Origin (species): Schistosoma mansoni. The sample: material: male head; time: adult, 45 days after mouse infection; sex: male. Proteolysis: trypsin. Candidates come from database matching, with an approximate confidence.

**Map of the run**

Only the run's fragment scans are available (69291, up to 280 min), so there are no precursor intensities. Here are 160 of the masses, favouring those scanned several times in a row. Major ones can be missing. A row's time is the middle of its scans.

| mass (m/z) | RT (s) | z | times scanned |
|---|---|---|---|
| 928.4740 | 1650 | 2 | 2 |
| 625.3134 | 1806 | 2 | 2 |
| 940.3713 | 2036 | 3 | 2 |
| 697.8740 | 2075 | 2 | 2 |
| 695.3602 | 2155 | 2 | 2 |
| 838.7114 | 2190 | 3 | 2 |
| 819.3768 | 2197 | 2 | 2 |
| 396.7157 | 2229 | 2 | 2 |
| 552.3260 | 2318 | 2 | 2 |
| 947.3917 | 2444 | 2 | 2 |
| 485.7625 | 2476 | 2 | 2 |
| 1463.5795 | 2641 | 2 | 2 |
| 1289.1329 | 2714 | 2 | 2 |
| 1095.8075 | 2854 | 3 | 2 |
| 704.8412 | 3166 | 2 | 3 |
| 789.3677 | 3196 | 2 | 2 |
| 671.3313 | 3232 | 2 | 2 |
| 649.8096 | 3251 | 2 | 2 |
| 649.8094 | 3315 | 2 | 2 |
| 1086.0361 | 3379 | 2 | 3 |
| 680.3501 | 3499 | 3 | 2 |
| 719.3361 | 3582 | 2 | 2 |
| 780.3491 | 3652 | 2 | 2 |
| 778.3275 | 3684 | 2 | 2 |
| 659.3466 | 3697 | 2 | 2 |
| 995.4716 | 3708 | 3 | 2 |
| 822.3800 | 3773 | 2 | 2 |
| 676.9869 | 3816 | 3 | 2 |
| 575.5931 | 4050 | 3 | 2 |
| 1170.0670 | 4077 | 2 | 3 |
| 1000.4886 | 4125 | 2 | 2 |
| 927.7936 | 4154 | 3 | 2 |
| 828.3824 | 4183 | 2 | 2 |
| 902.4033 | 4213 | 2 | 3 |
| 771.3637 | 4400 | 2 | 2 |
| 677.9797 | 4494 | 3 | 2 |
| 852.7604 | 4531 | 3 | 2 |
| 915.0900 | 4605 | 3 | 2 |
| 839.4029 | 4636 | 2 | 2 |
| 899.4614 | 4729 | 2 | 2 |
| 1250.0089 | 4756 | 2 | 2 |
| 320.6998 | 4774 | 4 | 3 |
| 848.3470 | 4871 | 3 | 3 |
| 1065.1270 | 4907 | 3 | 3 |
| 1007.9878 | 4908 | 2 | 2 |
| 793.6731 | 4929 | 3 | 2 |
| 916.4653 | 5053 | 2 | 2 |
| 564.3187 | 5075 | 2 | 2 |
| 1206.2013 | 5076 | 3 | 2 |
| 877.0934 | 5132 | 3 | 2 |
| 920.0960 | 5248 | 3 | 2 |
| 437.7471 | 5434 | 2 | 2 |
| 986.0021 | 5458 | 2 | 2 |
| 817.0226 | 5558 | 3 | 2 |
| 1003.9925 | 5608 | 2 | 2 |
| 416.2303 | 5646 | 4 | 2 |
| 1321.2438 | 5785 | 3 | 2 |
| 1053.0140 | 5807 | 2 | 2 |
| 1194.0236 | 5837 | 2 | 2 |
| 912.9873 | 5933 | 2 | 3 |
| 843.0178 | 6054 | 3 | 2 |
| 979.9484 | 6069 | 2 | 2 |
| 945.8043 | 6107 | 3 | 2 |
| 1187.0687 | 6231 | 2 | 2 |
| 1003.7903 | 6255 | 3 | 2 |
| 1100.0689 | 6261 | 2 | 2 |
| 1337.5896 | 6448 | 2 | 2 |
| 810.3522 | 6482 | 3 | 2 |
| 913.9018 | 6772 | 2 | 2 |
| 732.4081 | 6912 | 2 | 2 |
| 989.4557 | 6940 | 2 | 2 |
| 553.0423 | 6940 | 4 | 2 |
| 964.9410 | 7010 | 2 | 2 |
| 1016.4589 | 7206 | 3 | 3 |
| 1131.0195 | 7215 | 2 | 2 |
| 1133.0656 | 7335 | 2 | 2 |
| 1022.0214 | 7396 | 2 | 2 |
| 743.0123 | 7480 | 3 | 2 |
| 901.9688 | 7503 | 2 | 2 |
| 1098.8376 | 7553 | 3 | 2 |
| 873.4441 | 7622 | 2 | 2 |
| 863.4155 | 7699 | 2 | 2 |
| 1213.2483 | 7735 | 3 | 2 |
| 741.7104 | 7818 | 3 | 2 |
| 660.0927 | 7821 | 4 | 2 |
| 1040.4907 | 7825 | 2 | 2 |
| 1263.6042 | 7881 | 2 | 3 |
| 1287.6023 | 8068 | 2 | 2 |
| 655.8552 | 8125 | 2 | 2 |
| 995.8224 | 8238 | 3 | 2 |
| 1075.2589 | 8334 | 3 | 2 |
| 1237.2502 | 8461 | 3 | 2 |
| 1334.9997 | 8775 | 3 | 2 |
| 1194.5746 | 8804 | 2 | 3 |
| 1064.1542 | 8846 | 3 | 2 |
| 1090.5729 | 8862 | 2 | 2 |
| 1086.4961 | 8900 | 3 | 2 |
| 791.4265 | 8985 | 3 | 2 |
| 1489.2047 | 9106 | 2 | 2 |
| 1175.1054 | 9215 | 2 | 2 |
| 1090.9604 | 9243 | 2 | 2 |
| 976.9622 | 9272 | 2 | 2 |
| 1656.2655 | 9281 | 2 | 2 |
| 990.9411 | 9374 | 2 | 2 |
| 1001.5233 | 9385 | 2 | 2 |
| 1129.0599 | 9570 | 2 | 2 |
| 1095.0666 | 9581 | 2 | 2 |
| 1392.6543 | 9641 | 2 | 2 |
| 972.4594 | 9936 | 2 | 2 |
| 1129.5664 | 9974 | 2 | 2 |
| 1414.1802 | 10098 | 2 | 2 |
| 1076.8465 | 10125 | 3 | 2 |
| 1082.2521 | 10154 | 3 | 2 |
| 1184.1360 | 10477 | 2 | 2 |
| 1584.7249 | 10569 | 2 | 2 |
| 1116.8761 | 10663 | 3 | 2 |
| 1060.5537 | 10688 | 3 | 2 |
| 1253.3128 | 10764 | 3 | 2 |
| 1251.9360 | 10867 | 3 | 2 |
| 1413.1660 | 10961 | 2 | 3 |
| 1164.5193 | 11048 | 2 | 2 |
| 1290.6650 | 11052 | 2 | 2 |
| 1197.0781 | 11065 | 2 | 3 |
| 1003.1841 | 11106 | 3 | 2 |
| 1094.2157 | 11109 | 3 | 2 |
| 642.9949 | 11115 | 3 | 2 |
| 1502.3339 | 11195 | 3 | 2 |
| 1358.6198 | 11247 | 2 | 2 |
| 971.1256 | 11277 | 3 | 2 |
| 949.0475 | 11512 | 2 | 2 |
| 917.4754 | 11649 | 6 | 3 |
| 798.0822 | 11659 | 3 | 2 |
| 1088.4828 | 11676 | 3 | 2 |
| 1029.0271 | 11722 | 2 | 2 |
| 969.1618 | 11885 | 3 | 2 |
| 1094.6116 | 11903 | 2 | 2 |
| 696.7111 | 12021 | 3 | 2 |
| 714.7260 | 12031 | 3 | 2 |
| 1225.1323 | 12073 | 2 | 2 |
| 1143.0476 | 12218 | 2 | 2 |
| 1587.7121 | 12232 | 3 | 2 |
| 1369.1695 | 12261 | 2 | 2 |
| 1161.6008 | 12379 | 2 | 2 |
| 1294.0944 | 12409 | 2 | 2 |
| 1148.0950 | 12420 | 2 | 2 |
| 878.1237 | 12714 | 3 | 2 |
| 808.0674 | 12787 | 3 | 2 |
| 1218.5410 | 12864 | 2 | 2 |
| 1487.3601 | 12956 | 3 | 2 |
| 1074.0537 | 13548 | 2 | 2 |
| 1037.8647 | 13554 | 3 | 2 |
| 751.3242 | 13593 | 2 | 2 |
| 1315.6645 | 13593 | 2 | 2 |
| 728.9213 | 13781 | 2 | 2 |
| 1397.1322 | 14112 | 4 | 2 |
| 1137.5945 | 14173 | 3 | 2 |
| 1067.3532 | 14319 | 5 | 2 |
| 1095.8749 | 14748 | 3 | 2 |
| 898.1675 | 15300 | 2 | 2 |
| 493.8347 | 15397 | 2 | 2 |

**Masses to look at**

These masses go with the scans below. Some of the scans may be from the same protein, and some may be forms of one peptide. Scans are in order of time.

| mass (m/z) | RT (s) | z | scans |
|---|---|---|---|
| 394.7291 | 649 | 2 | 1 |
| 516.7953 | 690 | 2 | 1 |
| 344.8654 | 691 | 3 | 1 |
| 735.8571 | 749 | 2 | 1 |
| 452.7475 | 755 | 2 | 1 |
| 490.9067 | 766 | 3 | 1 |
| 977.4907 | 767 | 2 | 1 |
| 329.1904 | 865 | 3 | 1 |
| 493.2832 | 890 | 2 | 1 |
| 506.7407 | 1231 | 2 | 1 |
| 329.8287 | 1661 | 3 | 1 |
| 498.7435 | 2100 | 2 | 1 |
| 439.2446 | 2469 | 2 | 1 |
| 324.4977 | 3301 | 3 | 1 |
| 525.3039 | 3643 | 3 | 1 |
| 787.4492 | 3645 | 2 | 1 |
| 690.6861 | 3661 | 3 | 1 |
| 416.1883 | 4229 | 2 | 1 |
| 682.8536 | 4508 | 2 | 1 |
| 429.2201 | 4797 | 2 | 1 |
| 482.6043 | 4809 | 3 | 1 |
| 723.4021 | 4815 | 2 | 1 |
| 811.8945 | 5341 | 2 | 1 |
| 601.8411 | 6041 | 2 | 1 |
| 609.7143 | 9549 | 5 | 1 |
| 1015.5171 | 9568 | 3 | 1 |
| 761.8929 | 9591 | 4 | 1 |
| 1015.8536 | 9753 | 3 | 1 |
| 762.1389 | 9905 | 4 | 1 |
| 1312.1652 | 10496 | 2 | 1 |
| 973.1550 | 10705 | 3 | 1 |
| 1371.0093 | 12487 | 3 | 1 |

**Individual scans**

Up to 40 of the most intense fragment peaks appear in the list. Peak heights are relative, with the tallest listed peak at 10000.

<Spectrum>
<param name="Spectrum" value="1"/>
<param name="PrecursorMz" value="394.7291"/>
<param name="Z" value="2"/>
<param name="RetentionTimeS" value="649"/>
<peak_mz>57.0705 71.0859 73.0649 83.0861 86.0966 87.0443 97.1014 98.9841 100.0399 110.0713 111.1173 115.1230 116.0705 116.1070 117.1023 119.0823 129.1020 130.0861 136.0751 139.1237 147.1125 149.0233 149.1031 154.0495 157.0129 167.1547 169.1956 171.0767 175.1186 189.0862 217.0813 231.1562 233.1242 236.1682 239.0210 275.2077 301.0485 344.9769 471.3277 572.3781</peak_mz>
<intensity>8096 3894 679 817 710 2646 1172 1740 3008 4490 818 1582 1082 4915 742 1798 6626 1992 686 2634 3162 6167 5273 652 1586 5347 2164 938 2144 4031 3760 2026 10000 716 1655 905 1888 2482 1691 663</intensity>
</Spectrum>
Interpreted peaks: 147.1125 y(1); 275.2077 y(2); 471.3277 y(4); 236.1682 y(4)^2; 572.3781 y(5); 217.0813 b(2); 129.1020 y(1)-H2O; 130.0861 y(1)-NH3; 189.0862 a(2)
Peptide: SETPVKK (50%)
Source protein: Elongation factor 1-gamma, putative (G4LXB1), if the peptide is right

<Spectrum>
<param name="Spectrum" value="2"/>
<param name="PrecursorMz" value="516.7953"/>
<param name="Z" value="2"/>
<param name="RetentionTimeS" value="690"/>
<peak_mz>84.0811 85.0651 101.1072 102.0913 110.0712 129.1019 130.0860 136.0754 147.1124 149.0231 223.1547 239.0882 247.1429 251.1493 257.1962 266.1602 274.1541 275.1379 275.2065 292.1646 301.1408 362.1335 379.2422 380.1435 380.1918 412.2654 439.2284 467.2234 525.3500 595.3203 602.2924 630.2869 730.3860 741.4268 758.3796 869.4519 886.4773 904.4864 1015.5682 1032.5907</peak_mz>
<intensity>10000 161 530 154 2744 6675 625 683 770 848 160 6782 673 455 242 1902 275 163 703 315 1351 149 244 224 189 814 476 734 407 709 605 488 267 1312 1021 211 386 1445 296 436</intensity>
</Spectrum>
Interpreted peaks: 147.1124 y(1); 275.2065 y(2); 412.2654 y(3); 525.3500 y(4); 741.4268 y(6); 904.4864 y(7); 292.1646 b(2); 758.3796 b(6); 886.4773 b(7); 129.1019 y(1)-H2O; 130.0860 y(1)-NH3; 257.1962 y(2)-H2O; 274.1541 b(2)-H2O; 275.1379 b(2)-NH3; 869.4519 b(7)-NH3; 101.1072 a(1); 730.3860 a(6); 362.1335 internal YSE-H2O; 379.2422 internal LHK; 380.1435 internal YSE; 380.1918 internal ELH; 467.2234 internal SELH; 84.0811 immonium K-NH3; 110.0712 immonium H; 136.0754 immonium Y
Peptide: KYSELHKK (99%)
Source protein: Elongation factor 1-gamma, putative (G4LXB1)

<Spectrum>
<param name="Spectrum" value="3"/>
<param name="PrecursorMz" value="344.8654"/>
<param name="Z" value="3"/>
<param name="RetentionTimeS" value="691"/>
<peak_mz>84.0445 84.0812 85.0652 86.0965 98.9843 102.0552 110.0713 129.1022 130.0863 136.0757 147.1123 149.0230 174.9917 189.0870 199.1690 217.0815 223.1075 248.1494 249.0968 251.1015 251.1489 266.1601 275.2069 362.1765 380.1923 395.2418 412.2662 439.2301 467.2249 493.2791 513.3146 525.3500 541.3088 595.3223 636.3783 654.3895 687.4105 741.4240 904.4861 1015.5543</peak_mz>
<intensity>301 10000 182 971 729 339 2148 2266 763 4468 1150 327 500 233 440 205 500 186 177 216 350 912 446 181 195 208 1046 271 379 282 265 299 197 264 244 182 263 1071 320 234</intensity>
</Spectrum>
The same neutral mass as scan 2, at another charge and at about the same time. The peaks in common include scan 2's y(1), y(2), y(3), y(4), y(6) and y(7).
Interpreted peaks: 147.1123 y(1); 275.2069 y(2); 412.2662 y(3); 525.3500 y(4); 654.3895 y(5); 741.4240 y(6); 904.4861 y(7); 129.1022 y(1)-H2O; 130.0863 y(1)-NH3; 395.2418 y(3)-NH3; 636.3783 y(5)-H2O; 189.0870 internal SE-CO; 217.0815 internal SE; 223.1075 internal YS-CO; 251.1015 internal YS; 251.1489 internal LH; 266.1601 internal HK; 380.1923 internal ELH; 467.2249 internal SELH; 84.0445 immonium E-H2O; 84.0812 immonium K-NH3; 86.0965 immonium L/I; 102.0552 immonium E; 110.0713 immonium H; 136.0757 immonium Y
Peptide: KYSELHKK (99%)
Source protein: Elongation factor 1-gamma, putative (G4LXB1)

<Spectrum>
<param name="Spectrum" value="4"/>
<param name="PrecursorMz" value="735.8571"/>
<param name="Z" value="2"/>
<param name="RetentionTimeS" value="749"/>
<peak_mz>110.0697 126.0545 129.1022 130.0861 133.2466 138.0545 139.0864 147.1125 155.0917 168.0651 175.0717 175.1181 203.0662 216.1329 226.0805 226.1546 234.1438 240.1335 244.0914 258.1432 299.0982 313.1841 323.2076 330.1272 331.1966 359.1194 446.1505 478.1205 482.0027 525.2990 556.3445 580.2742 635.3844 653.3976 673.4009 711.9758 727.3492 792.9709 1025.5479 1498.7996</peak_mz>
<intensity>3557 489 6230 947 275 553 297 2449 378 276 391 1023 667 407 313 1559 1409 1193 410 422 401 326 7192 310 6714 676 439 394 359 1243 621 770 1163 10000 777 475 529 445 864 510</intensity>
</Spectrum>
Interpreted peaks: 147.1125 y(1); 234.1438 y(2); 331.1966 y(3); 556.3445 y(5); 653.3976 y(6); 203.0662 b(2); 446.1505 b(4); 129.1022 y(1)-H2O; 130.0861 y(1)-NH3; 216.1329 y(2)-H2O; 313.1841 y(3)-H2O; 635.3844 y(6)-H2O; 299.0982 b(3)-H2O; 175.0717 a(2); 727.3492 prec-NH3^2; 226.0805 internal NE-H2O; 226.1546 internal KP; 240.1335 internal EK-H2O; 244.0914 internal NE; 258.1432 internal EK; 323.2076 internal KPP; 359.1194 internal NED
Peptide: DSNEDEKPPKPSK (99%)
Source protein: Elongation factor 1-gamma, putative (G4LXB1)

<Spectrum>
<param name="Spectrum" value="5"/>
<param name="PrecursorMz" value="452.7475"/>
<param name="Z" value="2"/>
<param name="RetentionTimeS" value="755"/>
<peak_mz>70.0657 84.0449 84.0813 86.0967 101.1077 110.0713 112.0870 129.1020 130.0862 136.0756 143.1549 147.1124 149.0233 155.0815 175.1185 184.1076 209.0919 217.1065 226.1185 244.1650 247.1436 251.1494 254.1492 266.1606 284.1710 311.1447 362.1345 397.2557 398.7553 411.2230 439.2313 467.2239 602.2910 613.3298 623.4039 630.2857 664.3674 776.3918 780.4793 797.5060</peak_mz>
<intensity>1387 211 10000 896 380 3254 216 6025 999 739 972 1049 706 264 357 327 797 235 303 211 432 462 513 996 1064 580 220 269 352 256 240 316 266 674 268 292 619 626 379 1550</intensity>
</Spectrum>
Compared with scan 3, the neutral mass is about 128.09 Da lighter. Shared peaks include scan 3's y(1). Moved by the same mass: scan 3's y(3) to 284.1710 (y(2) here), y(4) to 397.2557 (y(3) here), y(6) to 613.3298 (y(5) here), y(7) to 776.3918 (y(6) here).
Interpreted peaks: 147.1124 y(1); 284.1710 y(2); 397.2557 y(3); 613.3298 y(5); 776.3918 y(6); 129.1020 y(1)-H2O; 130.0862 y(1)-NH3; 266.1606 y(2)-H2O; 101.1077 a(1); 467.2239 internal SELH; 84.0449 immonium E-H2O; 84.0813 immonium K-NH3; 86.0967 immonium L/I; 110.0713 immonium H; 136.0756 immonium Y
Peptide: KYSELHK (99%)
Source protein: Elongation factor 1-gamma, putative (G4LXB1)

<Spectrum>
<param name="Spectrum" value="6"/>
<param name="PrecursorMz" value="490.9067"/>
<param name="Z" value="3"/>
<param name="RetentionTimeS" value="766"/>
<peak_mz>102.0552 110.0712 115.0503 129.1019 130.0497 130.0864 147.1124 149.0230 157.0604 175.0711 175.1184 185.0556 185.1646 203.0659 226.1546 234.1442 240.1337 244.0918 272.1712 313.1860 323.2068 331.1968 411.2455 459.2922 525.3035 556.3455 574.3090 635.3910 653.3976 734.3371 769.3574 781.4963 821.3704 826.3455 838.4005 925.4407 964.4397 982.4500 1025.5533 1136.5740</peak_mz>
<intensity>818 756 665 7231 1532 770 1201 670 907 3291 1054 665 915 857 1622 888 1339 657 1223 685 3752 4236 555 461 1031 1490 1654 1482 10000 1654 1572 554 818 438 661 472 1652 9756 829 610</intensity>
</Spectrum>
The same neutral mass as scan 4, at another charge and at about the same time. Shared peaks include scan 4's b(2), y(1), y(2), y(3), y(5) and y(6).
Interpreted peaks: 147.1124 y(1); 234.1442 y(2); 331.1968 y(3); 459.2922 y(4); 556.3455 y(5); 653.3976 y(6); 781.4963 y(7); 1025.5533 y(9); 203.0659 b(2); 129.1019 y(1)-H2O; 130.0864 y(1)-NH3; 313.1860 y(3)-H2O; 635.3910 y(6)-H2O; 185.0556 b(2)-H2O; 175.0711 a(2); 323.2068 internal KPP; 102.0552 immonium E
Peptide: DSNEDEKPPKPSK (99%)
Source protein: Elongation factor 1-gamma, putative (G4LXB1)

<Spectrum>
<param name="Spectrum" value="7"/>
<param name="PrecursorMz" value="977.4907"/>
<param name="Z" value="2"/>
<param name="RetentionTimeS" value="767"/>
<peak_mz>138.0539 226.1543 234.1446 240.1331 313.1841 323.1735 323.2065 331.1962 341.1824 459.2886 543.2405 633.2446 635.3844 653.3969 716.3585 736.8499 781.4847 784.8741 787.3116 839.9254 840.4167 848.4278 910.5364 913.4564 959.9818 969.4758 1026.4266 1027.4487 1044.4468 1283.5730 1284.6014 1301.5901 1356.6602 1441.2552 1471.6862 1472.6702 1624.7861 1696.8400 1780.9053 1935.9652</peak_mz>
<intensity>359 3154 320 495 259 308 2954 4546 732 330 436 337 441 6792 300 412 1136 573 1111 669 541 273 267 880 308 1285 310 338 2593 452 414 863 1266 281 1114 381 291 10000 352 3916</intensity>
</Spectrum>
Against scan 4, this peptide measures about 483.27 Da heavier. Shared peaks include that scan's y(2), y(3) and y(6).
Interpreted peaks: 234.1446 y(2); 331.1962 y(3); 459.2886 y(4); 653.3969 y(6); 781.4847 y(7); 910.5364 y(8); 1356.6602 y(12); 1471.6862 y(13); 1696.8400 y(15); 1044.4468 b(9); 1301.5901 b(11); 313.1841 y(3)-H2O; 635.3844 y(6)-H2O; 839.9254 y(15)-H2O^2; 840.4167 y(15)-NH3^2; 240.1331 b(2)-H2O; 1026.4266 b(9)-H2O; 1283.5730 b(11)-H2O; 226.1543 internal KP; 323.2065 internal KPP; 341.1824 internal PKD; 543.2405 internal PKDSN[Deamidated]
Peptide: EKPKDSN[Deamidated]EDEKPPKPSK (85%)
Source protein: Elongation factor 1-gamma, putative (G4LXB1)

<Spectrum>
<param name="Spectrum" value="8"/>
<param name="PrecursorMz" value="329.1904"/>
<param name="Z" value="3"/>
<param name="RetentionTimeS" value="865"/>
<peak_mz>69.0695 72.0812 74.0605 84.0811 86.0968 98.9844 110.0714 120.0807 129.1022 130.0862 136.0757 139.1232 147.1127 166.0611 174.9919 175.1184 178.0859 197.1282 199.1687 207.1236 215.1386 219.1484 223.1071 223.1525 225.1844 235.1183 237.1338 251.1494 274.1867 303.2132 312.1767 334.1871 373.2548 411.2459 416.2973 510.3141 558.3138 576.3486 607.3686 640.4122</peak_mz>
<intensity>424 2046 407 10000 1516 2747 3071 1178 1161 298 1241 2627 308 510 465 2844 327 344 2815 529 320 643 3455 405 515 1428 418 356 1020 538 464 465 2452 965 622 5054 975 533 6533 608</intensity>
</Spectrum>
Interpreted peaks: 175.1184 y(1); 274.1867 y(2); 373.2548 y(3); 510.3141 y(4); 607.3686 y(5); 334.1871 internal PHV; 72.0812 immonium V; 84.0811 immonium K-NH3; 110.0714 immonium H; 136.0757 immonium Y
Peptide: KSYPHVVR (99%)
Source protein: Elongation factor 1-gamma, putative (G4LXB1)

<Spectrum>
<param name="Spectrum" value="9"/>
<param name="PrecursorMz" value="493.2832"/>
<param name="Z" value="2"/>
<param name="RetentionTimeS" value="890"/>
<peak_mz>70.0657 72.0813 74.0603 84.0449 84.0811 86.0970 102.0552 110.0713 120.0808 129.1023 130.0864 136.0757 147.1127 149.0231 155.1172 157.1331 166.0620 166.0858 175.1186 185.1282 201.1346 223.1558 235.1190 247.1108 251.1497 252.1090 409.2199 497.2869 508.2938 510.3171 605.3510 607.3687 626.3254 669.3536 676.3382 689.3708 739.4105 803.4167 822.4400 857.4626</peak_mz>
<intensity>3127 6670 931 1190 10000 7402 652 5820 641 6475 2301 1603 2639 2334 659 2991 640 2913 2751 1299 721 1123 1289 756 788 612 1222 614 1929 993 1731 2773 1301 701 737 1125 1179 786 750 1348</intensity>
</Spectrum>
The same neutral mass as scan 8, at another charge and at about the same time. The peaks in common include that scan's y(1), y(4) and y(5).
Interpreted peaks: 175.1186 y(1); 510.3171 y(4); 607.3687 y(5); 857.4626 y(7); 70.0657 immonium P; 72.0813 immonium V; 84.0811 immonium K-NH3; 110.0713 immonium H; 136.0757 immonium Y
Peptide: KSYPHVVR (99%)
Source protein: Elongation factor 1-gamma, putative (G4LXB1)

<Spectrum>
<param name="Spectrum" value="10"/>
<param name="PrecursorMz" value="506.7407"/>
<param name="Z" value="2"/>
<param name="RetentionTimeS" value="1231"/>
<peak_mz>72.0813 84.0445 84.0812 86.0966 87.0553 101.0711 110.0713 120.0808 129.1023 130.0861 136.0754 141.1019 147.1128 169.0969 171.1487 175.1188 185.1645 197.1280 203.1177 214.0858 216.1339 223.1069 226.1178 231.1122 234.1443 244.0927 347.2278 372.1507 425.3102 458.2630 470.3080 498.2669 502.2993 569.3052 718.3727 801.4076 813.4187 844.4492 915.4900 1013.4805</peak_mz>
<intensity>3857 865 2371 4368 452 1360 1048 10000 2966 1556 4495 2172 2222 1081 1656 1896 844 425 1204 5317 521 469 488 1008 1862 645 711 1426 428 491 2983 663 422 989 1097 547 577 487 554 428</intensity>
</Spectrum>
Interpreted peaks: 147.1128 y(1); 234.1443 y(2); 347.2278 y(3); 718.3727 y(6); 129.1023 y(1)-H2O; 130.0861 y(1)-NH3; 216.1339 y(2)-H2O; 458.2630 y(4)-NH3; 801.4076 y(7)-CH4SO; 231.1122 b(2)-CH4SO; 372.1507 internal NEQ; 84.0445 immonium E-H2O; 84.0812 immonium K-NH3; 86.0966 immonium L/I; 87.0553 immonium N; 101.0711 immonium Q; 120.0808 immonium F
Peptide: FM[Oxidation]NEQLSK (99%)
Source protein: Elongation factor 1-gamma, putative (G4LXB1)

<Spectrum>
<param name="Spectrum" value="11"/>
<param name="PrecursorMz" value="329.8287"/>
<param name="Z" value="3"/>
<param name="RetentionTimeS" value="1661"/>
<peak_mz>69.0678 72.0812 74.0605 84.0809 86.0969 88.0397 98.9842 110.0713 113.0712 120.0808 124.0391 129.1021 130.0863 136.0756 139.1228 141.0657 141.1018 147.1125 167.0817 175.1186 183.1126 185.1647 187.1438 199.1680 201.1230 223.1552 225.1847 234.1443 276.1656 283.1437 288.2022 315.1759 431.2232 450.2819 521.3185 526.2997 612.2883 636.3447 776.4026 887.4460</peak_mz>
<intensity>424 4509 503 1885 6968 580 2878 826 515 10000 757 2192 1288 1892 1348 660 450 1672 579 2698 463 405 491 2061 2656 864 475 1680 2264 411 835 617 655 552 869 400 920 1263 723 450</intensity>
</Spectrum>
Interpreted peaks: 175.1186 y(1); 450.2819 y(3); 521.3185 y(4); 636.3447 y(5); 776.4026 y(7)-CH4SO; 84.0809 immonium K-NH3; 88.0397 immonium D; 120.0808 immonium F
Peptide: FGM[Oxidation]DAFKR (99%)
Source protein: Elongation factor 1-gamma, putative (G4LXB1)

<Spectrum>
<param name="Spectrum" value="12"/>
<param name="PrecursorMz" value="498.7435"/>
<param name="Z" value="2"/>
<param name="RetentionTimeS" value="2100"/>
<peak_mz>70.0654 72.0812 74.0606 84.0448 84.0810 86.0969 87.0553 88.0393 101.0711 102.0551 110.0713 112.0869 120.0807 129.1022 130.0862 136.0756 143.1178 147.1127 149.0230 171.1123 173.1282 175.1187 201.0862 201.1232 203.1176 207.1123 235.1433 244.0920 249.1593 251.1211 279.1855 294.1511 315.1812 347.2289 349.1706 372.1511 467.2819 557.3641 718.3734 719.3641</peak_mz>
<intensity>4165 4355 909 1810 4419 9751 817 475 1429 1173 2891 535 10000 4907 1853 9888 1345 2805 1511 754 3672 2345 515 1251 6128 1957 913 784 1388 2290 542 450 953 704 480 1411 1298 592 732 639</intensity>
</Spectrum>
Compared with scan 10, the neutral mass is about 15.99 Da lighter. The peaks in common include that scan's y(1), y(3) and y(6).
Interpreted peaks: 147.1127 y(1); 347.2289 y(3); 718.3734 y(6); 129.1022 y(1)-H2O; 130.0862 y(1)-NH3; 294.1511 y(5)-NH3^2; 251.1211 a(2); 372.1511 internal NEQ; 84.0448 immonium E-H2O; 84.0810 immonium K-NH3; 86.0969 immonium L/I; 87.0553 immonium N; 101.0711 immonium Q; 102.0551 immonium E; 120.0807 immonium F
Peptide: FMNEQLSK (90%)
Source protein: Elongation factor 1-gamma, putative (G4LXB1)

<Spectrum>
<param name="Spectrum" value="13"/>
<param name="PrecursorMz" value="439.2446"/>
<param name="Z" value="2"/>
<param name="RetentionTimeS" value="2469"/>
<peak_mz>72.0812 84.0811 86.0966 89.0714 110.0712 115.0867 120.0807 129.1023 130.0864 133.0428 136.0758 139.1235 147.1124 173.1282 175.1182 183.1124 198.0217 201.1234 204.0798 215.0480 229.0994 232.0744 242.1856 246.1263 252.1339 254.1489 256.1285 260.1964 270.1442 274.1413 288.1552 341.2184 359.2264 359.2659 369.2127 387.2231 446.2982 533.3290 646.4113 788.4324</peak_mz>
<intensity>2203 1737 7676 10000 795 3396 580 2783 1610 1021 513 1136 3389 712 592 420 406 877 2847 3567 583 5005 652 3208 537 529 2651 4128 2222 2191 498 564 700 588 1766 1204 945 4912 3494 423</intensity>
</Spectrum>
Interpreted peaks: 147.1124 y(1); 260.1964 y(2); 359.2659 y(3); 446.2982 y(4); 533.3290 y(5); 646.4113 y(6); 232.0744 b(2); 129.1023 y(1)-H2O; 130.0864 y(1)-NH3; 242.1856 y(2)-H2O; 788.4324 y(7)-H2O; 204.0798 a(2); 173.1282 internal IS-CO; 183.1124 internal IS-H2O; 201.1234 internal IS; 256.1285 internal SSV-H2O; 270.1442 internal ISS-H2O; 274.1413 internal SSV; 288.1552 internal ISS; 387.2231 internal ISSV; 72.0812 immonium V; 84.0811 immonium K-NH3; 86.0966 immonium L/I; 133.0428 immonium C(cam)
Peptide: AC[Carbamidomethyl]ISSVLK (99%)
Source protein: Elongation factor 1-gamma, putative (G4LXB1)

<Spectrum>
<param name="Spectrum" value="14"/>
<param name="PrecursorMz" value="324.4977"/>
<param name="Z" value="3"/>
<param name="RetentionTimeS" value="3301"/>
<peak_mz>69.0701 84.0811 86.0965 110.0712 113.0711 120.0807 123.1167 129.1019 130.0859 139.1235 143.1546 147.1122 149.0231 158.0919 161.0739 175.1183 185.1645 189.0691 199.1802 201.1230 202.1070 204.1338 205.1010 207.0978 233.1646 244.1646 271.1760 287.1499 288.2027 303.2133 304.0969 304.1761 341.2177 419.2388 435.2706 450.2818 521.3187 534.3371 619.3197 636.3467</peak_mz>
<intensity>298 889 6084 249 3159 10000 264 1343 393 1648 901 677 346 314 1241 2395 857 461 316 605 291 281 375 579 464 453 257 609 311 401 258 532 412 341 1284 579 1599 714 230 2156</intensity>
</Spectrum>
Against scan 11, the neutral mass is about 15.99 Da lighter. The peaks in common include that scan's y(1), y(3), y(4) and y(5).
Interpreted peaks: 175.1183 y(1); 303.2133 y(2); 450.2818 y(3); 521.3187 y(4); 636.3467 y(5); 158.0919 y(1)-NH3; 619.3197 y(5)-NH3; 161.0739 internal GM-CO; 189.0691 internal GM; 304.0969 internal GMD; 84.0811 immonium K-NH3; 120.0807 immonium F
Peptide: FGMDAFKR (99%)
Source protein: Elongation factor 1-gamma, putative (G4LXB1)

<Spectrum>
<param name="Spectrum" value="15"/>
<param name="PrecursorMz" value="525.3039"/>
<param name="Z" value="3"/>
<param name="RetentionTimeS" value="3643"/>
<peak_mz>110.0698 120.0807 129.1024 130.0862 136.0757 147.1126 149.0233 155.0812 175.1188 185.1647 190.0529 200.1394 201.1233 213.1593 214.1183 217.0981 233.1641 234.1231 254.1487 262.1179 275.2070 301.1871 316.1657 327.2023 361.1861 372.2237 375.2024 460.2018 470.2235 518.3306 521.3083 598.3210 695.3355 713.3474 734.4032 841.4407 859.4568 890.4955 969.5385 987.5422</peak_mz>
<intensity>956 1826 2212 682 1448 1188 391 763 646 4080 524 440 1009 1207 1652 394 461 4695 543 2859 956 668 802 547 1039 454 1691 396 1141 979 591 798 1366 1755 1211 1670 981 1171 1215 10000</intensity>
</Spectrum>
Interpreted peaks: 147.1126 y(1); 275.2070 y(2); 518.3306 y(4); 734.4032 y(6); 890.4955 y(8); 987.5422 y(9); 213.1593 b(2); 327.2023 b(3); 129.1024 y(1)-H2O; 130.0862 y(1)-NH3; 372.2237 y(3)-H2O; 969.5385 y(9)-H2O; 185.1647 a(2); 155.0812 internal PG; 201.1233 internal VT; 214.1183 internal VN; 234.1231 internal NF-CO; 254.1487 internal PGV; 262.1179 internal NF; 361.1861 internal VNF; 375.2024 internal NFI; 460.2018 internal TDKD; 470.2235 internal PGVTD; 598.3210 internal PGVTDK; 120.0807 immonium F
Peptide: IVNFIPGVTDKDKK (99%)
Source protein: Elongation factor 1-gamma, putative (G4LXB1)

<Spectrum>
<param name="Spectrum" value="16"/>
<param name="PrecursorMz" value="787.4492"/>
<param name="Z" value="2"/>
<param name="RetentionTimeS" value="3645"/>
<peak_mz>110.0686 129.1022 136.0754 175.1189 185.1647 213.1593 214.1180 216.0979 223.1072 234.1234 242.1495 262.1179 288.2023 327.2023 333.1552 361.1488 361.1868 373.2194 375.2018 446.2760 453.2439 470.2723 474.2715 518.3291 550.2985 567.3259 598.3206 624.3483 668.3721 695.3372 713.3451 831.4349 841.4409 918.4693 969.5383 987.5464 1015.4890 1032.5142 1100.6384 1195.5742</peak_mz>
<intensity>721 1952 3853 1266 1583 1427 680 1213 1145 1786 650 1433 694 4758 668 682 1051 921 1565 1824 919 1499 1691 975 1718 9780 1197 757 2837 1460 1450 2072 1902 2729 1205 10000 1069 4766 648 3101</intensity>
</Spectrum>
Same neutral mass as scan 15, at another charge and at about the same time. Shared peaks include that scan's b(2), b(3), y(4) and y(9).
Interpreted peaks: 518.3291 y(4); 987.5464 y(9); 1100.6384 y(10); 624.3483 y(11)^2; 213.1593 b(2); 327.2023 b(3); 474.2715 b(4); 129.1022 y(1)-H2O; 969.5383 y(9)-H2O; 185.1647 a(2); 446.2760 a(4); 361.1868 internal VNF; 375.2018 internal NFI; 598.3206 internal PGVTDK
Peptide: IVNFIPGVTDKDKK (90%)
Source protein: Elongation factor 1-gamma, putative (G4LXB1)
Likely interfering peptide: GASYYNSYTPPPTR (2+, m/z 787.37): 175.1189 y(1); 216.0979 b(3); 373.2194 y(3); 470.2723 y(4); 567.3259 y(5); 668.3721 y(6); 831.4349 y(7); 918.4693 y(8); 1032.5142 y(9); 1195.5742 y(10)

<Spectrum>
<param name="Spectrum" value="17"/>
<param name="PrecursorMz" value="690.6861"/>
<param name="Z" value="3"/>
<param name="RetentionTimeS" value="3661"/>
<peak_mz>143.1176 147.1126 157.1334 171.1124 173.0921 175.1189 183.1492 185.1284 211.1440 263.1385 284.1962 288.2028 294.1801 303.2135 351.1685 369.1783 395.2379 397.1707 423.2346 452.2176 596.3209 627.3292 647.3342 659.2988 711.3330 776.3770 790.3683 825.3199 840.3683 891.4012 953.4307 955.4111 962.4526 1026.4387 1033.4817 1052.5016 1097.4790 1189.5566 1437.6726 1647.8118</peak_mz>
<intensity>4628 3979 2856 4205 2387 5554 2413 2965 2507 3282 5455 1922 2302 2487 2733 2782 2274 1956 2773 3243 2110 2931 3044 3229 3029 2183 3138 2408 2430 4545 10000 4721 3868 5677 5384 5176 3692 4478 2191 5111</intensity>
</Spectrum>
Interpreted peaks: 147.1126 y(1); 303.2135 y(2); 790.3683 y(6); 953.4307 y(7); 1052.5016 y(8); 1189.5566 y(9); 1437.6726 y(11); 1647.8118 y(13); 173.0921 b(2); 423.2346 b(4); 395.2379 a(4); 596.3209 internal PLFTH
Peptide: TALHPLFTHVYEENDRK (99%)
Source protein: Elongation factor 1-gamma, putative (G4LXB1)

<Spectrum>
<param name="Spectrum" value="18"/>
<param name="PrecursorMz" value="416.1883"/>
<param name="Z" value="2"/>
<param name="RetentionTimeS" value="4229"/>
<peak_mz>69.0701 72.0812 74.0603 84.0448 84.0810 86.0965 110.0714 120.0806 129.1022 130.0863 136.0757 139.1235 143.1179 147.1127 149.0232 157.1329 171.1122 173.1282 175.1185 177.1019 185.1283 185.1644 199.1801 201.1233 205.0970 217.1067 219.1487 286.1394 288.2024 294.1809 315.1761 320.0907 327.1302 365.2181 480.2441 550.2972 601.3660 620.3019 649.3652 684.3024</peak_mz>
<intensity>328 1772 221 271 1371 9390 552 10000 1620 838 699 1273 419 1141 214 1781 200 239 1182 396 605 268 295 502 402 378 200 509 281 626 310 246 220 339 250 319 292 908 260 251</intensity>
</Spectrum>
Against scan 11, the neutral mass is about 156.10 Da lighter. Shifted by that mass: scan 11's y(3) to 294.1809 (y(2) here), y(4) to 365.2181 (y(3) here), y(5) to 480.2441 (y(4) here).
Interpreted peaks: 147.1127 y(1); 294.1809 y(2); 365.2181 y(3); 480.2441 y(4); 684.3024 y(6); 205.0970 b(2); 129.1022 y(1)-H2O; 130.0863 y(1)-NH3; 620.3019 y(6)-CH4SO; 177.1019 a(2); 320.0907 internal GM[Oxidation]D; 84.0810 immonium K-NH3; 120.0806 immonium F
Peptide: FGM[Oxidation]DAFK (99%)
Source protein: Elongation factor 1-gamma, putative (G4LXB1)

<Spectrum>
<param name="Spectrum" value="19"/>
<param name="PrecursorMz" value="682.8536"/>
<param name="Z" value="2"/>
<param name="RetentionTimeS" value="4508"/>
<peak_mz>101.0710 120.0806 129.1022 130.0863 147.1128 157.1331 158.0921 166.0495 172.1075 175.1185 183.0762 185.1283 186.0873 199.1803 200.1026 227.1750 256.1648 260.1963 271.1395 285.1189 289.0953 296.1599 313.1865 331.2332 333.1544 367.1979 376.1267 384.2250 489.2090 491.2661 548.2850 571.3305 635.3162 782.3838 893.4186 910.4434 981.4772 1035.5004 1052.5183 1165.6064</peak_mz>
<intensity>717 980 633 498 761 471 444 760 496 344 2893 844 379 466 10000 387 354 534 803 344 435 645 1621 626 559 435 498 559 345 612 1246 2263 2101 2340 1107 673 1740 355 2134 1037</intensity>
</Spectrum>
Interpreted peaks: 147.1128 y(1); 260.1963 y(2); 331.2332 y(3); 491.2661 y(4); 548.2850 y(5); 635.3162 y(6); 782.3838 y(7); 910.4434 y(8); 981.4772 y(9); 1052.5183 y(10); 1165.6064 y(11); 200.1026 b(2); 313.1865 b(3); 384.2250 b(4); 129.1022 y(1)-H2O; 130.0863 y(1)-NH3; 893.4186 y(8)-NH3; 1035.5004 y(10)-NH3; 183.0762 b(2)-NH3; 296.1599 b(3)-NH3; 367.1979 b(4)-NH3; 172.1075 a(2); 157.1331 internal IA-CO; 185.1283 internal IA; 256.1648 internal IAA; 271.1395 internal AAQ; 289.0953 internal GC[Carbamidomethyl]A; 376.1267 internal SGC[Carbamidomethyl]A; 101.0710 immonium Q; 120.0806 immonium F
Peptide: AQIAAQFSGC[Carbamidomethyl]ALK (99%)
Source protein: Elongation factor 1-gamma, putative (G4LXB1)

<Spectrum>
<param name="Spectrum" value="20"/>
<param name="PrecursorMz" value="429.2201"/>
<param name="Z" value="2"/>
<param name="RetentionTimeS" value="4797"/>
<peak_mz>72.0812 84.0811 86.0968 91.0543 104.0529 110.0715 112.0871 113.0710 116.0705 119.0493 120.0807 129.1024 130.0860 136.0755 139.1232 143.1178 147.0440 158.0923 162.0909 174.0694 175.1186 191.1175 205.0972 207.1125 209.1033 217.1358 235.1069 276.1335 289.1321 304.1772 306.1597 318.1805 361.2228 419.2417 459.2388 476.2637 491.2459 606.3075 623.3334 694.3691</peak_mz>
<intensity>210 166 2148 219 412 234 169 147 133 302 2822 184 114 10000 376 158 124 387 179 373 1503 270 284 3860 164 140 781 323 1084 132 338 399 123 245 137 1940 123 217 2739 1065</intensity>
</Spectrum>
Interpreted peaks: 175.1186 y(1); 306.1597 y(2); 419.2417 y(3); 476.2637 y(4); 623.3334 y(5); 694.3691 y(6); 235.1069 b(2); 158.0923 y(1)-NH3; 289.1321 y(2)-NH3; 459.2388 y(4)-NH3; 606.3075 y(5)-NH3; 207.1125 a(2); 205.0972 internal FG; 276.1335 internal AFG; 318.1805 internal FGI; 86.0968 immonium L/I; 104.0529 immonium M; 112.0871 immonium R-NH3; 120.0807 immonium F; 136.0755 immonium Y
Peptide: YAFGIMR (99%)
Source protein: Elongation factor 1-gamma, putative (G4LXB1)

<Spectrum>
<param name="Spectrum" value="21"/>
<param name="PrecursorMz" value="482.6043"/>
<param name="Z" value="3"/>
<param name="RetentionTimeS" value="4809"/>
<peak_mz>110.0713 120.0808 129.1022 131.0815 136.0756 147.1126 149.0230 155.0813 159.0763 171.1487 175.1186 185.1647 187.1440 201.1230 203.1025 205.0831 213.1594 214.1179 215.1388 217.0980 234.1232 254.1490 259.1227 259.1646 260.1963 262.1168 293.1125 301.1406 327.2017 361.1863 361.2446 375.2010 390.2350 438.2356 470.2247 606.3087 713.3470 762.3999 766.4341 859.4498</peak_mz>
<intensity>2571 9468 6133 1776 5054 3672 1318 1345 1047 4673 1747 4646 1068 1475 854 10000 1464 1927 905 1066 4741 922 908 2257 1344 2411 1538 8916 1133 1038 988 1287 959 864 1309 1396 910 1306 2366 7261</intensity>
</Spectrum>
Against scan 16, the neutral mass is about 128.09 Da lighter. Shared peaks include that scan's b(2) and b(3). Moved by the same mass: that scan's y(4) to 390.2350 (y(3) here), y(9) to 859.4498 (y(8) here).
Interpreted peaks: 147.1126 y(1); 390.2350 y(3); 606.3087 y(5); 762.3999 y(7); 859.4498 y(8); 213.1594 b(2); 327.2017 b(3); 129.1022 y(1)-H2O; 185.1647 a(2); 254.1490 internal PGV; 361.1863 internal VNF; 375.2010 internal NFI; 470.2247 internal PGVTD; 120.0808 immonium F
Peptide: IVNFIPGVTDKDK (99%)
Source protein: Elongation factor 1-gamma, putative (G4LXB1)

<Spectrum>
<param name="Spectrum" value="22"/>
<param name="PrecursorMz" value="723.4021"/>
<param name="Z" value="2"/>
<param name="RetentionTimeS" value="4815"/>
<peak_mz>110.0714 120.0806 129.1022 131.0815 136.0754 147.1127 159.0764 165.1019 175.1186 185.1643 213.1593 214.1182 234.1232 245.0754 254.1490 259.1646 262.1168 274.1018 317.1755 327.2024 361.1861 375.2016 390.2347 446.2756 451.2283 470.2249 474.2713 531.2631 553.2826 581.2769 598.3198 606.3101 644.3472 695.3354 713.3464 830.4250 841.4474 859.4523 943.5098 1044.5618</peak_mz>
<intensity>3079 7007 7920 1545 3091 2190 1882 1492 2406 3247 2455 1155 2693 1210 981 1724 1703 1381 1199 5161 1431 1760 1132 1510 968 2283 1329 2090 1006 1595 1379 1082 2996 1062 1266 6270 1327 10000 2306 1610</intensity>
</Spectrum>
Same neutral mass as scan 21, in a different charge state and at about the same time. The peaks in common include scan 21's b(2), b(3), y(1), y(3), y(5) and y(8).
Interpreted peaks: 147.1127 y(1); 390.2347 y(3); 606.3101 y(5); 859.4523 y(8); 213.1593 b(2); 327.2024 b(3); 474.2713 b(4); 129.1022 y(1)-H2O; 841.4474 y(8)-H2O; 185.1643 a(2); 446.2756 a(4); 254.1490 internal PGV; 361.1861 internal VNF; 375.2016 internal NFI; 470.2249 internal PGVTD; 598.3198 internal PGVTDK; 120.0806 immonium F
Peptide: IVNFIPGVTDKDK (99%)
Source protein: Elongation factor 1-gamma, putative (G4LXB1)

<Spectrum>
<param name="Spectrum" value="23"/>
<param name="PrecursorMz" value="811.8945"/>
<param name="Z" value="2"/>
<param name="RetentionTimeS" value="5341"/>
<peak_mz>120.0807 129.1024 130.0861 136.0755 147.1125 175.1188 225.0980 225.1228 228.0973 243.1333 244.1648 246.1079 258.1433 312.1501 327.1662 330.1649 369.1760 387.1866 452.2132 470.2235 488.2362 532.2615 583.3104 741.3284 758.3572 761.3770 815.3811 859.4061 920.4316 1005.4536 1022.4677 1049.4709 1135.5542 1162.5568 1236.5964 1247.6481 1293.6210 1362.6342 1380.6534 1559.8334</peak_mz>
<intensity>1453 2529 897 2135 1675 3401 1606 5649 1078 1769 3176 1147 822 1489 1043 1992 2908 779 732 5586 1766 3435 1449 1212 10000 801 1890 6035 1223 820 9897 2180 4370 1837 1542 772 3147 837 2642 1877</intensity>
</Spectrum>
Interpreted peaks: 175.1188 y(1); 532.2615 y(4); 758.3572 y(6); 859.4061 y(7); 1022.4677 y(8); 1135.5542 y(9); 1236.5964 y(10); 1293.6210 y(11); 1380.6534 y(12); 243.1333 b(2); 330.1649 b(3); 387.1866 b(4); 488.2362 b(5); 741.3284 y(6)-NH3; 1362.6342 y(12)-H2O; 225.1228 b(2)-H2O; 369.1760 b(4)-H2O; 470.2235 b(5)-H2O; 583.3104 b(6)-H2O; 228.0973 internal SGT-H2O; 246.1079 internal SGT; 136.0755 immonium Y
Peptide: [Acetyl]-TVSGTLYTPEGYHR (99%)
Source protein: Elongation factor 1-gamma, putative (G4LXB1)

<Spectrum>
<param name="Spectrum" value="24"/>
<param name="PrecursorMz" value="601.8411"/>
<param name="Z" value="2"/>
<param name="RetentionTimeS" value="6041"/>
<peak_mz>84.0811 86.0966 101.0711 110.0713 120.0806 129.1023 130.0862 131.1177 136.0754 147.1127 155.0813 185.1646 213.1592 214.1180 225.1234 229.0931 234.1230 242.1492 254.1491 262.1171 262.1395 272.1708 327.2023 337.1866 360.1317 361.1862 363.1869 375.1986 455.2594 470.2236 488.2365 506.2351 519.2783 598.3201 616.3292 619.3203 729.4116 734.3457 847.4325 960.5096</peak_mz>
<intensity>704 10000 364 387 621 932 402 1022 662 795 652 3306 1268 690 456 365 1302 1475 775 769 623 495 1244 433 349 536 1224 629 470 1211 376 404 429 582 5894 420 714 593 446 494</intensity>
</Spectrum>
Against scan 22, the neutral mass is about 243.12 Da lighter. Recurring here: scan 22's b(2), b(3) and y(1). Shifted by that mass: that scan's y(5) to 363.1869 (y(3) here), y(8) to 616.3292 (y(6) here).
Interpreted peaks: 147.1127 y(1); 262.1395 y(2); 363.1869 y(3); 519.2783 y(5); 616.3292 y(6); 729.4116 y(7); 213.1592 b(2); 327.2023 b(3); 129.1023 y(1)-H2O; 130.0862 y(1)-NH3; 598.3201 y(6)-H2O; 185.1646 a(2); 155.0813 internal PG; 214.1180 internal VN; 234.1230 internal NF-CO; 254.1491 internal PGV; 262.1171 internal NF; 361.1862 internal VNF; 470.2236 internal PGVTD; 84.0811 immonium K-NH3; 86.0966 immonium L/I; 120.0806 immonium F
Peptide: IVNFIPGVTDK (99%)
Source protein: Elongation factor 1-gamma, putative (G4LXB1)

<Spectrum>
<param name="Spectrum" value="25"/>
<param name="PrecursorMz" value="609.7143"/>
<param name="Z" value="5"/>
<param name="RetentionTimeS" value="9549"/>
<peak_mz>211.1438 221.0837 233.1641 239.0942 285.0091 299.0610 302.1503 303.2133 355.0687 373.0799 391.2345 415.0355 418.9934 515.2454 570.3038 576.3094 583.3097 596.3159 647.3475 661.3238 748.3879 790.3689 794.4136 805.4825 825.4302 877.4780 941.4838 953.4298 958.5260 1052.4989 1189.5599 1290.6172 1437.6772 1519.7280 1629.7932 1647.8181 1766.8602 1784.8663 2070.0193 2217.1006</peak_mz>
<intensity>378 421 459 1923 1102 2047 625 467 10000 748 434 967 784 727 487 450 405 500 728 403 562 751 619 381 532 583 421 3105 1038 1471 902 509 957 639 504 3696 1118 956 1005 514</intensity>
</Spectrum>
Relative to scan 17, the neutral mass is about 974.50 Da heavier. Recurring here: scan 17's y(2), y(6), y(7), y(8), y(9), y(11) and y(13).
Interpreted peaks: 303.2133 y(2); 661.3238 y(5); 790.3689 y(6); 953.4298 y(7); 1052.4989 y(8); 1189.5599 y(9); 1290.6172 y(10); 1437.6772 y(11); 1647.8181 y(13); 1784.8663 y(14); 2070.0193 y(17); 2217.1006 y(18); 515.2454 b(5); 1629.7932 y(13)-H2O; 1766.8602 y(14)-H2O; 596.3159 internal PLFTH
Peptide: LSQADITVFTALHPLFTHVYEENDRK (99%)
Source protein: Elongation factor 1-gamma, putative (G4LXB1)

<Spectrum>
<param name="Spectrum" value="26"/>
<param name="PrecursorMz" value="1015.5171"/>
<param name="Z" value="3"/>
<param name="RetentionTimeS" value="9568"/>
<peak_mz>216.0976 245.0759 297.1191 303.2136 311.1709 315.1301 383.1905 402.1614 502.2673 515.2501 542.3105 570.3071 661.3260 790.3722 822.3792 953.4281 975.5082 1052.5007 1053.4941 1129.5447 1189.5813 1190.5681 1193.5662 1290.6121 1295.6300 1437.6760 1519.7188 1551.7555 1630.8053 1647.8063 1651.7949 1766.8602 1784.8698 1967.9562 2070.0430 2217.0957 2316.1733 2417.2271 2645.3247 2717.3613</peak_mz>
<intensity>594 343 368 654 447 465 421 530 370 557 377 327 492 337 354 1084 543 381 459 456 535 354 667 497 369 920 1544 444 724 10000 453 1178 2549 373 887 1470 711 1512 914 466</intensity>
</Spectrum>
Same neutral mass as scan 25, in a different charge state and at about the same time. Recurring here: that scan's y(8), y(9), y(10), y(11), y(13), y(14), y(17) and y(18).
Interpreted peaks: 303.2136 y(2); 661.3260 y(5); 790.3722 y(6); 953.4281 y(7); 1052.5007 y(8); 1189.5813 y(9); 1290.6121 y(10); 1437.6760 y(11); 1647.8063 y(13); 1784.8698 y(14); 2070.0430 y(17); 2217.0957 y(18); 2316.1733 y(19); 2417.2271 y(20); 2645.3247 y(22); 515.2501 b(5); 975.5082 b(9); 1630.8053 y(13)-NH3; 1766.8602 y(14)-H2O; 311.1709 b(3)-H2O; 383.1905 b(4)-NH3; 216.0976 internal SQ; 315.1301 internal QAD; 402.1614 internal SQAD
Peptide: LSQADITVFTALHPLFTHVYEENDRK (99%)
Source protein: Elongation factor 1-gamma, putative (G4LXB1)

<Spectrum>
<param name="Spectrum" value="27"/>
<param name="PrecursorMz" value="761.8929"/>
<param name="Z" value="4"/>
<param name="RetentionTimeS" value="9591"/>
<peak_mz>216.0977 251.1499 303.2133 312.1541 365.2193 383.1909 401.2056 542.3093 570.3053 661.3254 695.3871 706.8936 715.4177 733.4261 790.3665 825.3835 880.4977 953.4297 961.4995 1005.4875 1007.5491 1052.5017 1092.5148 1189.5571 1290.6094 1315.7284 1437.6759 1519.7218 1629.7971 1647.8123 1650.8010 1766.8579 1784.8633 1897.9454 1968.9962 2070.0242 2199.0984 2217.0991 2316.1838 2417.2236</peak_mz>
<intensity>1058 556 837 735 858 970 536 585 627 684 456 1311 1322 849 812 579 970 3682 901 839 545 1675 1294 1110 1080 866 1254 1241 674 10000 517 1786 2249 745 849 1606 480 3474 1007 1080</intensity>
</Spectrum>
Same neutral mass as scan 25, in a different charge state. The peaks in common include that scan's y(8), y(9), y(10), y(11), y(13), y(14), y(17) and y(18).
Interpreted peaks: 303.2133 y(2); 661.3254 y(5); 790.3665 y(6); 953.4297 y(7); 1052.5017 y(8); 1189.5571 y(9); 1290.6094 y(10); 1437.6759 y(11); 1647.8123 y(13); 1784.8633 y(14); 1897.9454 y(15); 1968.9962 y(16); 2070.0242 y(17); 2217.0991 y(18); 2316.1838 y(19); 2417.2236 y(20); 1629.7971 y(13)-H2O; 1766.8579 y(14)-H2O; 2199.0984 y(18)-H2O; 312.1541 b(3)-NH3; 383.1909 b(4)-NH3; 216.0977 internal SQ; 251.1499 internal LH; 401.2056 internal ADIT; 695.3871 internal PLFTHV
Peptide: LSQADITVFTALHPLFTHVYEENDRK (99%)
Source protein: Elongation factor 1-gamma, putative (G4LXB1)

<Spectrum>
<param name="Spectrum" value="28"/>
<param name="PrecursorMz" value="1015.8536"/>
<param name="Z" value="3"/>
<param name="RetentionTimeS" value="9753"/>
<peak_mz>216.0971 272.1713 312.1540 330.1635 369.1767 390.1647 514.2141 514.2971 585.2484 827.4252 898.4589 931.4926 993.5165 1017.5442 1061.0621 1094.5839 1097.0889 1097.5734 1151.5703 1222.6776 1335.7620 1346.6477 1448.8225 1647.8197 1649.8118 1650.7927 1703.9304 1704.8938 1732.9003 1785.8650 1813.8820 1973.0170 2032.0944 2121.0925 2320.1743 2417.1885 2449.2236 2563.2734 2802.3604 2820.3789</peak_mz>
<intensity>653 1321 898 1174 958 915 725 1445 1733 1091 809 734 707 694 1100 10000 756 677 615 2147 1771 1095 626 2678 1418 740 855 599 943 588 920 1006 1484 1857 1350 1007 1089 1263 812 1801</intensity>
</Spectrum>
Interpreted peaks: 1647.8197 y(13); 2417.1885 y(20); 312.1540 b(3)-NH3
Peptide: LSQADITVFTALHPLFTHVYEENDRK picked at isotope +1 (30%) / LSQ[Deamidated]ADITVFTALHPLFTHVYEENDRK (20%)
Source protein: Elongation factor 1-gamma, putative (G4LXB1), if the peptide is right

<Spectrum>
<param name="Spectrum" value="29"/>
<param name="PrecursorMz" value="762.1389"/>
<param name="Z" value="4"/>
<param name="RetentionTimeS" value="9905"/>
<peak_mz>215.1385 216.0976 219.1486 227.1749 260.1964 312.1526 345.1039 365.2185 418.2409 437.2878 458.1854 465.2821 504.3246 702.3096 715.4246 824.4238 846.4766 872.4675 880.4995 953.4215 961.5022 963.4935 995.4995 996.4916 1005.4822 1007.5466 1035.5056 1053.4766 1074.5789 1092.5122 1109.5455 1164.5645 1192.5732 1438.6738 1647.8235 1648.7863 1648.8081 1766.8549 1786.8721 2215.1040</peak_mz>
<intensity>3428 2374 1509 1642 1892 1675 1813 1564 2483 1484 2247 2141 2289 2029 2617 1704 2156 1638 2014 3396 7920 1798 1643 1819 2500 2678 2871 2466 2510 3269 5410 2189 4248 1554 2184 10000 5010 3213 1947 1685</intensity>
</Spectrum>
Relative to scan 27, this peptide measures about 0.98 Da heavier. Shifted by that mass: that scan's y(8) to 1053.4766, y(11) to 1438.6738, y(13) to 1648.7863.
Interpreted peaks: 418.2409 y(3); 1053.4766 y(8); 1438.6738 y(11); 1648.7863 y(13); 1109.5455 y(18)^2; 312.1526 b(3)-NH3
Peptide: LSQADITVFTALHPLFTHVYEEN[Deamidated]DRK (55%)
Source protein: Elongation factor 1-gamma, putative (G4LXB1), if the peptide is right

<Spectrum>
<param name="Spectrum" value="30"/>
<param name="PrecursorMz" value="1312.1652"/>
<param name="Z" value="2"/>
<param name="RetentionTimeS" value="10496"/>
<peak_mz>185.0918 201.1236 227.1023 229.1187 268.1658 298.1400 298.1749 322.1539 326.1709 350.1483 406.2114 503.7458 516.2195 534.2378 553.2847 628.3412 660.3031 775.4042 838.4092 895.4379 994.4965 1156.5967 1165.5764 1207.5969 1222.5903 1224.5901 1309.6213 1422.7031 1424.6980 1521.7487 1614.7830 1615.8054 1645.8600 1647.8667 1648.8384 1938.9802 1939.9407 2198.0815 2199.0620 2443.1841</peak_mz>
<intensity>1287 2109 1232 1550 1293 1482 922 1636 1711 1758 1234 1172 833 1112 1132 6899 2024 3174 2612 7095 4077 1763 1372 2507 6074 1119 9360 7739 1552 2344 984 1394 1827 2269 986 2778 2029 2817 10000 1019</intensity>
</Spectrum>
Interpreted peaks: 406.2114 y(3); 553.2847 y(4); 838.4092 y(7); 895.4379 y(8); 994.4965 y(9); 1207.5969 y(11); 1645.8600 y(15); 350.1483 b(2); 534.2378 b(4)-H2O; 322.1539 a(2); 326.1709 internal PEV
Peptide: WYTTIANQPEVLNVVGPSTFC[Carbamidomethyl]VK (90%)
Source protein: Elongation factor 1-gamma, putative (G4LXB1)

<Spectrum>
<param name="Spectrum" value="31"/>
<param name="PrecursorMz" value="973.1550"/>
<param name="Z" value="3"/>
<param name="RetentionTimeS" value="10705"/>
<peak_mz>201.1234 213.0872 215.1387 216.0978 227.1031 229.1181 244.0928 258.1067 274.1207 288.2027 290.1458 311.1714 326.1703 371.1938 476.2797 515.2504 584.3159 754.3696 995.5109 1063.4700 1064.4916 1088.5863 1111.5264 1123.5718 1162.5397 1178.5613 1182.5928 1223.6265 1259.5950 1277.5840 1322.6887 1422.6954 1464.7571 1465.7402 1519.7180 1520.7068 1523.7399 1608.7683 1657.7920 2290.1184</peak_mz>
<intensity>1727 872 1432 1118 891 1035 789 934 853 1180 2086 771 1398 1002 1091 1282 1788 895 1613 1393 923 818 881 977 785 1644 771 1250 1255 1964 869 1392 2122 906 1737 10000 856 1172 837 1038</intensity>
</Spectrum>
Against scan 26, the neutral mass is about 127.09 Da lighter. Shared peaks include that scan's b(5). Shifted by that mass: scan 26's y(13) to 1520.7068 (y(12) here), y(20) to 2290.1184 (y(19) here).
Interpreted peaks: 290.1458 y(2); 1520.7068 y(12); 2290.1184 y(19); 201.1234 b(2); 515.2504 b(5); 311.1714 b(3)-H2O
Peptide: LSQADITVFTALHPLFTHVYEEN[Deamidated]DR (75%) / LSQADITVFTALHPLFTHVYEENDR picked at isotope +1 (10%)
The 1 Da shift has two readings: isotope or deamidation.
Source protein: Elongation factor 1-gamma, putative (G4LXB1)

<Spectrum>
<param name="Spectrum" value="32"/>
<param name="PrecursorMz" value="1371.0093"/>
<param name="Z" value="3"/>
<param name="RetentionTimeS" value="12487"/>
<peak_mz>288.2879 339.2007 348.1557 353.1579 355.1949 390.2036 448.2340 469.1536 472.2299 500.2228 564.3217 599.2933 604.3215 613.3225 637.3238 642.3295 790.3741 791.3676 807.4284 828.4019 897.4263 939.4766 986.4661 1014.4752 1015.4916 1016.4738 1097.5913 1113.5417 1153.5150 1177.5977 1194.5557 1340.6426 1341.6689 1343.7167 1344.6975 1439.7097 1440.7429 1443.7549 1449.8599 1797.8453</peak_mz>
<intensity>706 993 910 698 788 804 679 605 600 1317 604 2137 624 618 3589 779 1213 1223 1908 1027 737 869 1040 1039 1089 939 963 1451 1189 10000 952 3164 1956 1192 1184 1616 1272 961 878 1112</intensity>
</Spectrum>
Interpreted peaks: 637.3238 y(5); 807.4284 y(7); 1177.5977 y(10); 1340.6426 y(11); 1439.7097 y(12); 1097.5913 y(19)^2; 353.1579 b(3); 500.2228 b(4); 599.2933 b(5); 828.4019 b(7); 1014.4752 b(8); 1113.5417 b(9); 472.2299 a(4); 355.1949 internal PSVA; 642.3295 internal PC[Carbamidomethyl]LGIT
Peptide: NTHFVTQWVNYADNNILPSVATWVYPC[Carbamidomethyl]LGITQFNK (90%)
Source protein: Elongation factor 1-gamma, putative (G4LXB1)

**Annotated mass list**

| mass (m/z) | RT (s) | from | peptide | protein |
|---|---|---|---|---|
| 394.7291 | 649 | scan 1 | SETPVKK (only a guess) | Elongation factor 1-gamma, putative (G4LXB1), if the peptide is right |
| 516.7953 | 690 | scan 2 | KYSELHKK | Elongation factor 1-gamma, putative (G4LXB1) |
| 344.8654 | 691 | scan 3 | KYSELHKK | Elongation factor 1-gamma, putative (G4LXB1) |
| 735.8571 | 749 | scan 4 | DSNEDEKPPKPSK | Elongation factor 1-gamma, putative (G4LXB1) |
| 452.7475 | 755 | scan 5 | KYSELHK | Elongation factor 1-gamma, putative (G4LXB1) |
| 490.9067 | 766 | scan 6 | DSNEDEKPPKPSK | Elongation factor 1-gamma, putative (G4LXB1) |
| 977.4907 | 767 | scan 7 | EKPKDSN[Deamidated]EDEKPPKPSK | Elongation factor 1-gamma, putative (G4LXB1) |
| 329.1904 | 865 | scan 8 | KSYPHVVR | Elongation factor 1-gamma, putative (G4LXB1) |
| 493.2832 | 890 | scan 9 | KSYPHVVR | Elongation factor 1-gamma, putative (G4LXB1) |
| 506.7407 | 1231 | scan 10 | FM[Oxidation]NEQLSK | Elongation factor 1-gamma, putative (G4LXB1) |
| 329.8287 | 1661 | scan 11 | FGM[Oxidation]DAFKR | Elongation factor 1-gamma, putative (G4LXB1) |
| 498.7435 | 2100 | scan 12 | FMNEQLSK | Elongation factor 1-gamma, putative (G4LXB1) |
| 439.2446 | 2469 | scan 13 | AC[Carbamidomethyl]ISSVLK | Elongation factor 1-gamma, putative (G4LXB1) |
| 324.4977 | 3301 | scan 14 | FGMDAFKR | Elongation factor 1-gamma, putative (G4LXB1) |
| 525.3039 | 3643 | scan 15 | IVNFIPGVTDKDKK | Elongation factor 1-gamma, putative (G4LXB1) |
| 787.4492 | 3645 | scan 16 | IVNFIPGVTDKDKK | Elongation factor 1-gamma, putative (G4LXB1) |
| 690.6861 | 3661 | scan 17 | TALHPLFTHVYEENDRK | Elongation factor 1-gamma, putative (G4LXB1) |
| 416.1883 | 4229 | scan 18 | FGM[Oxidation]DAFK | Elongation factor 1-gamma, putative (G4LXB1) |
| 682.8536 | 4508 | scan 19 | AQIAAQFSGC[Carbamidomethyl]ALK | Elongation factor 1-gamma, putative (G4LXB1) |
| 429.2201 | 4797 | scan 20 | YAFGIMR | Elongation factor 1-gamma, putative (G4LXB1) |
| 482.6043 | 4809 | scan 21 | IVNFIPGVTDKDK | Elongation factor 1-gamma, putative (G4LXB1) |
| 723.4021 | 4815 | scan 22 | IVNFIPGVTDKDK | Elongation factor 1-gamma, putative (G4LXB1) |
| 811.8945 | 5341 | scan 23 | [Acetyl]-TVSGTLYTPEGYHR | Elongation factor 1-gamma, putative (G4LXB1) |
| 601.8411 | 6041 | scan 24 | IVNFIPGVTDK | Elongation factor 1-gamma, putative (G4LXB1) |
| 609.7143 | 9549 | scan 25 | LSQADITVFTALHPLFTHVYEENDRK | Elongation factor 1-gamma, putative (G4LXB1) |
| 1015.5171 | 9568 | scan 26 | LSQADITVFTALHPLFTHVYEENDRK | Elongation factor 1-gamma, putative (G4LXB1) |
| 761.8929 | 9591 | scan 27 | LSQADITVFTALHPLFTHVYEENDRK | Elongation factor 1-gamma, putative (G4LXB1) |
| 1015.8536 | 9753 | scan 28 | LSQADITVFTALHPLFTHVYEENDRK picked at isotope +1 (only a guess) | Elongation factor 1-gamma, putative (G4LXB1), if the peptide is right |
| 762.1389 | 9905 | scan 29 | LSQADITVFTALHPLFTHVYEEN[Deamidated]DRK (uncertain) | Elongation factor 1-gamma, putative (G4LXB1), if the peptide is right |
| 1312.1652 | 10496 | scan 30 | WYTTIANQPEVLNVVGPSTFC[Carbamidomethyl]VK | Elongation factor 1-gamma, putative (G4LXB1) |
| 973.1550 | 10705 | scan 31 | LSQADITVFTALHPLFTHVYEEN[Deamidated]DR (uncertain) | Elongation factor 1-gamma, putative (G4LXB1) |
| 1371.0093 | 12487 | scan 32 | NTHFVTQWVNYADNNILPSVATWVYPC[Carbamidomethyl]LGITQFNK | Elongation factor 1-gamma, putative (G4LXB1) |

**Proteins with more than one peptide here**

- Scans 2, 3, 4, 5, 6, 7, 8, 9, 10, 11, 12, 13, 14, 15, 16, 17, 18, 19, 20, 21, 22, 23, 24, 25, 26, 27, 30, 31 and 32: 20 peptides of Elongation factor 1-gamma, putative (G4LXB1). These scans cover residues 2-15, 19-45, 86-120, 128-143, 152-207, 215-222, 246-262, 273-280 and 339-345 of its 417 residues. Scans 1, 28 and 29 may belong here too.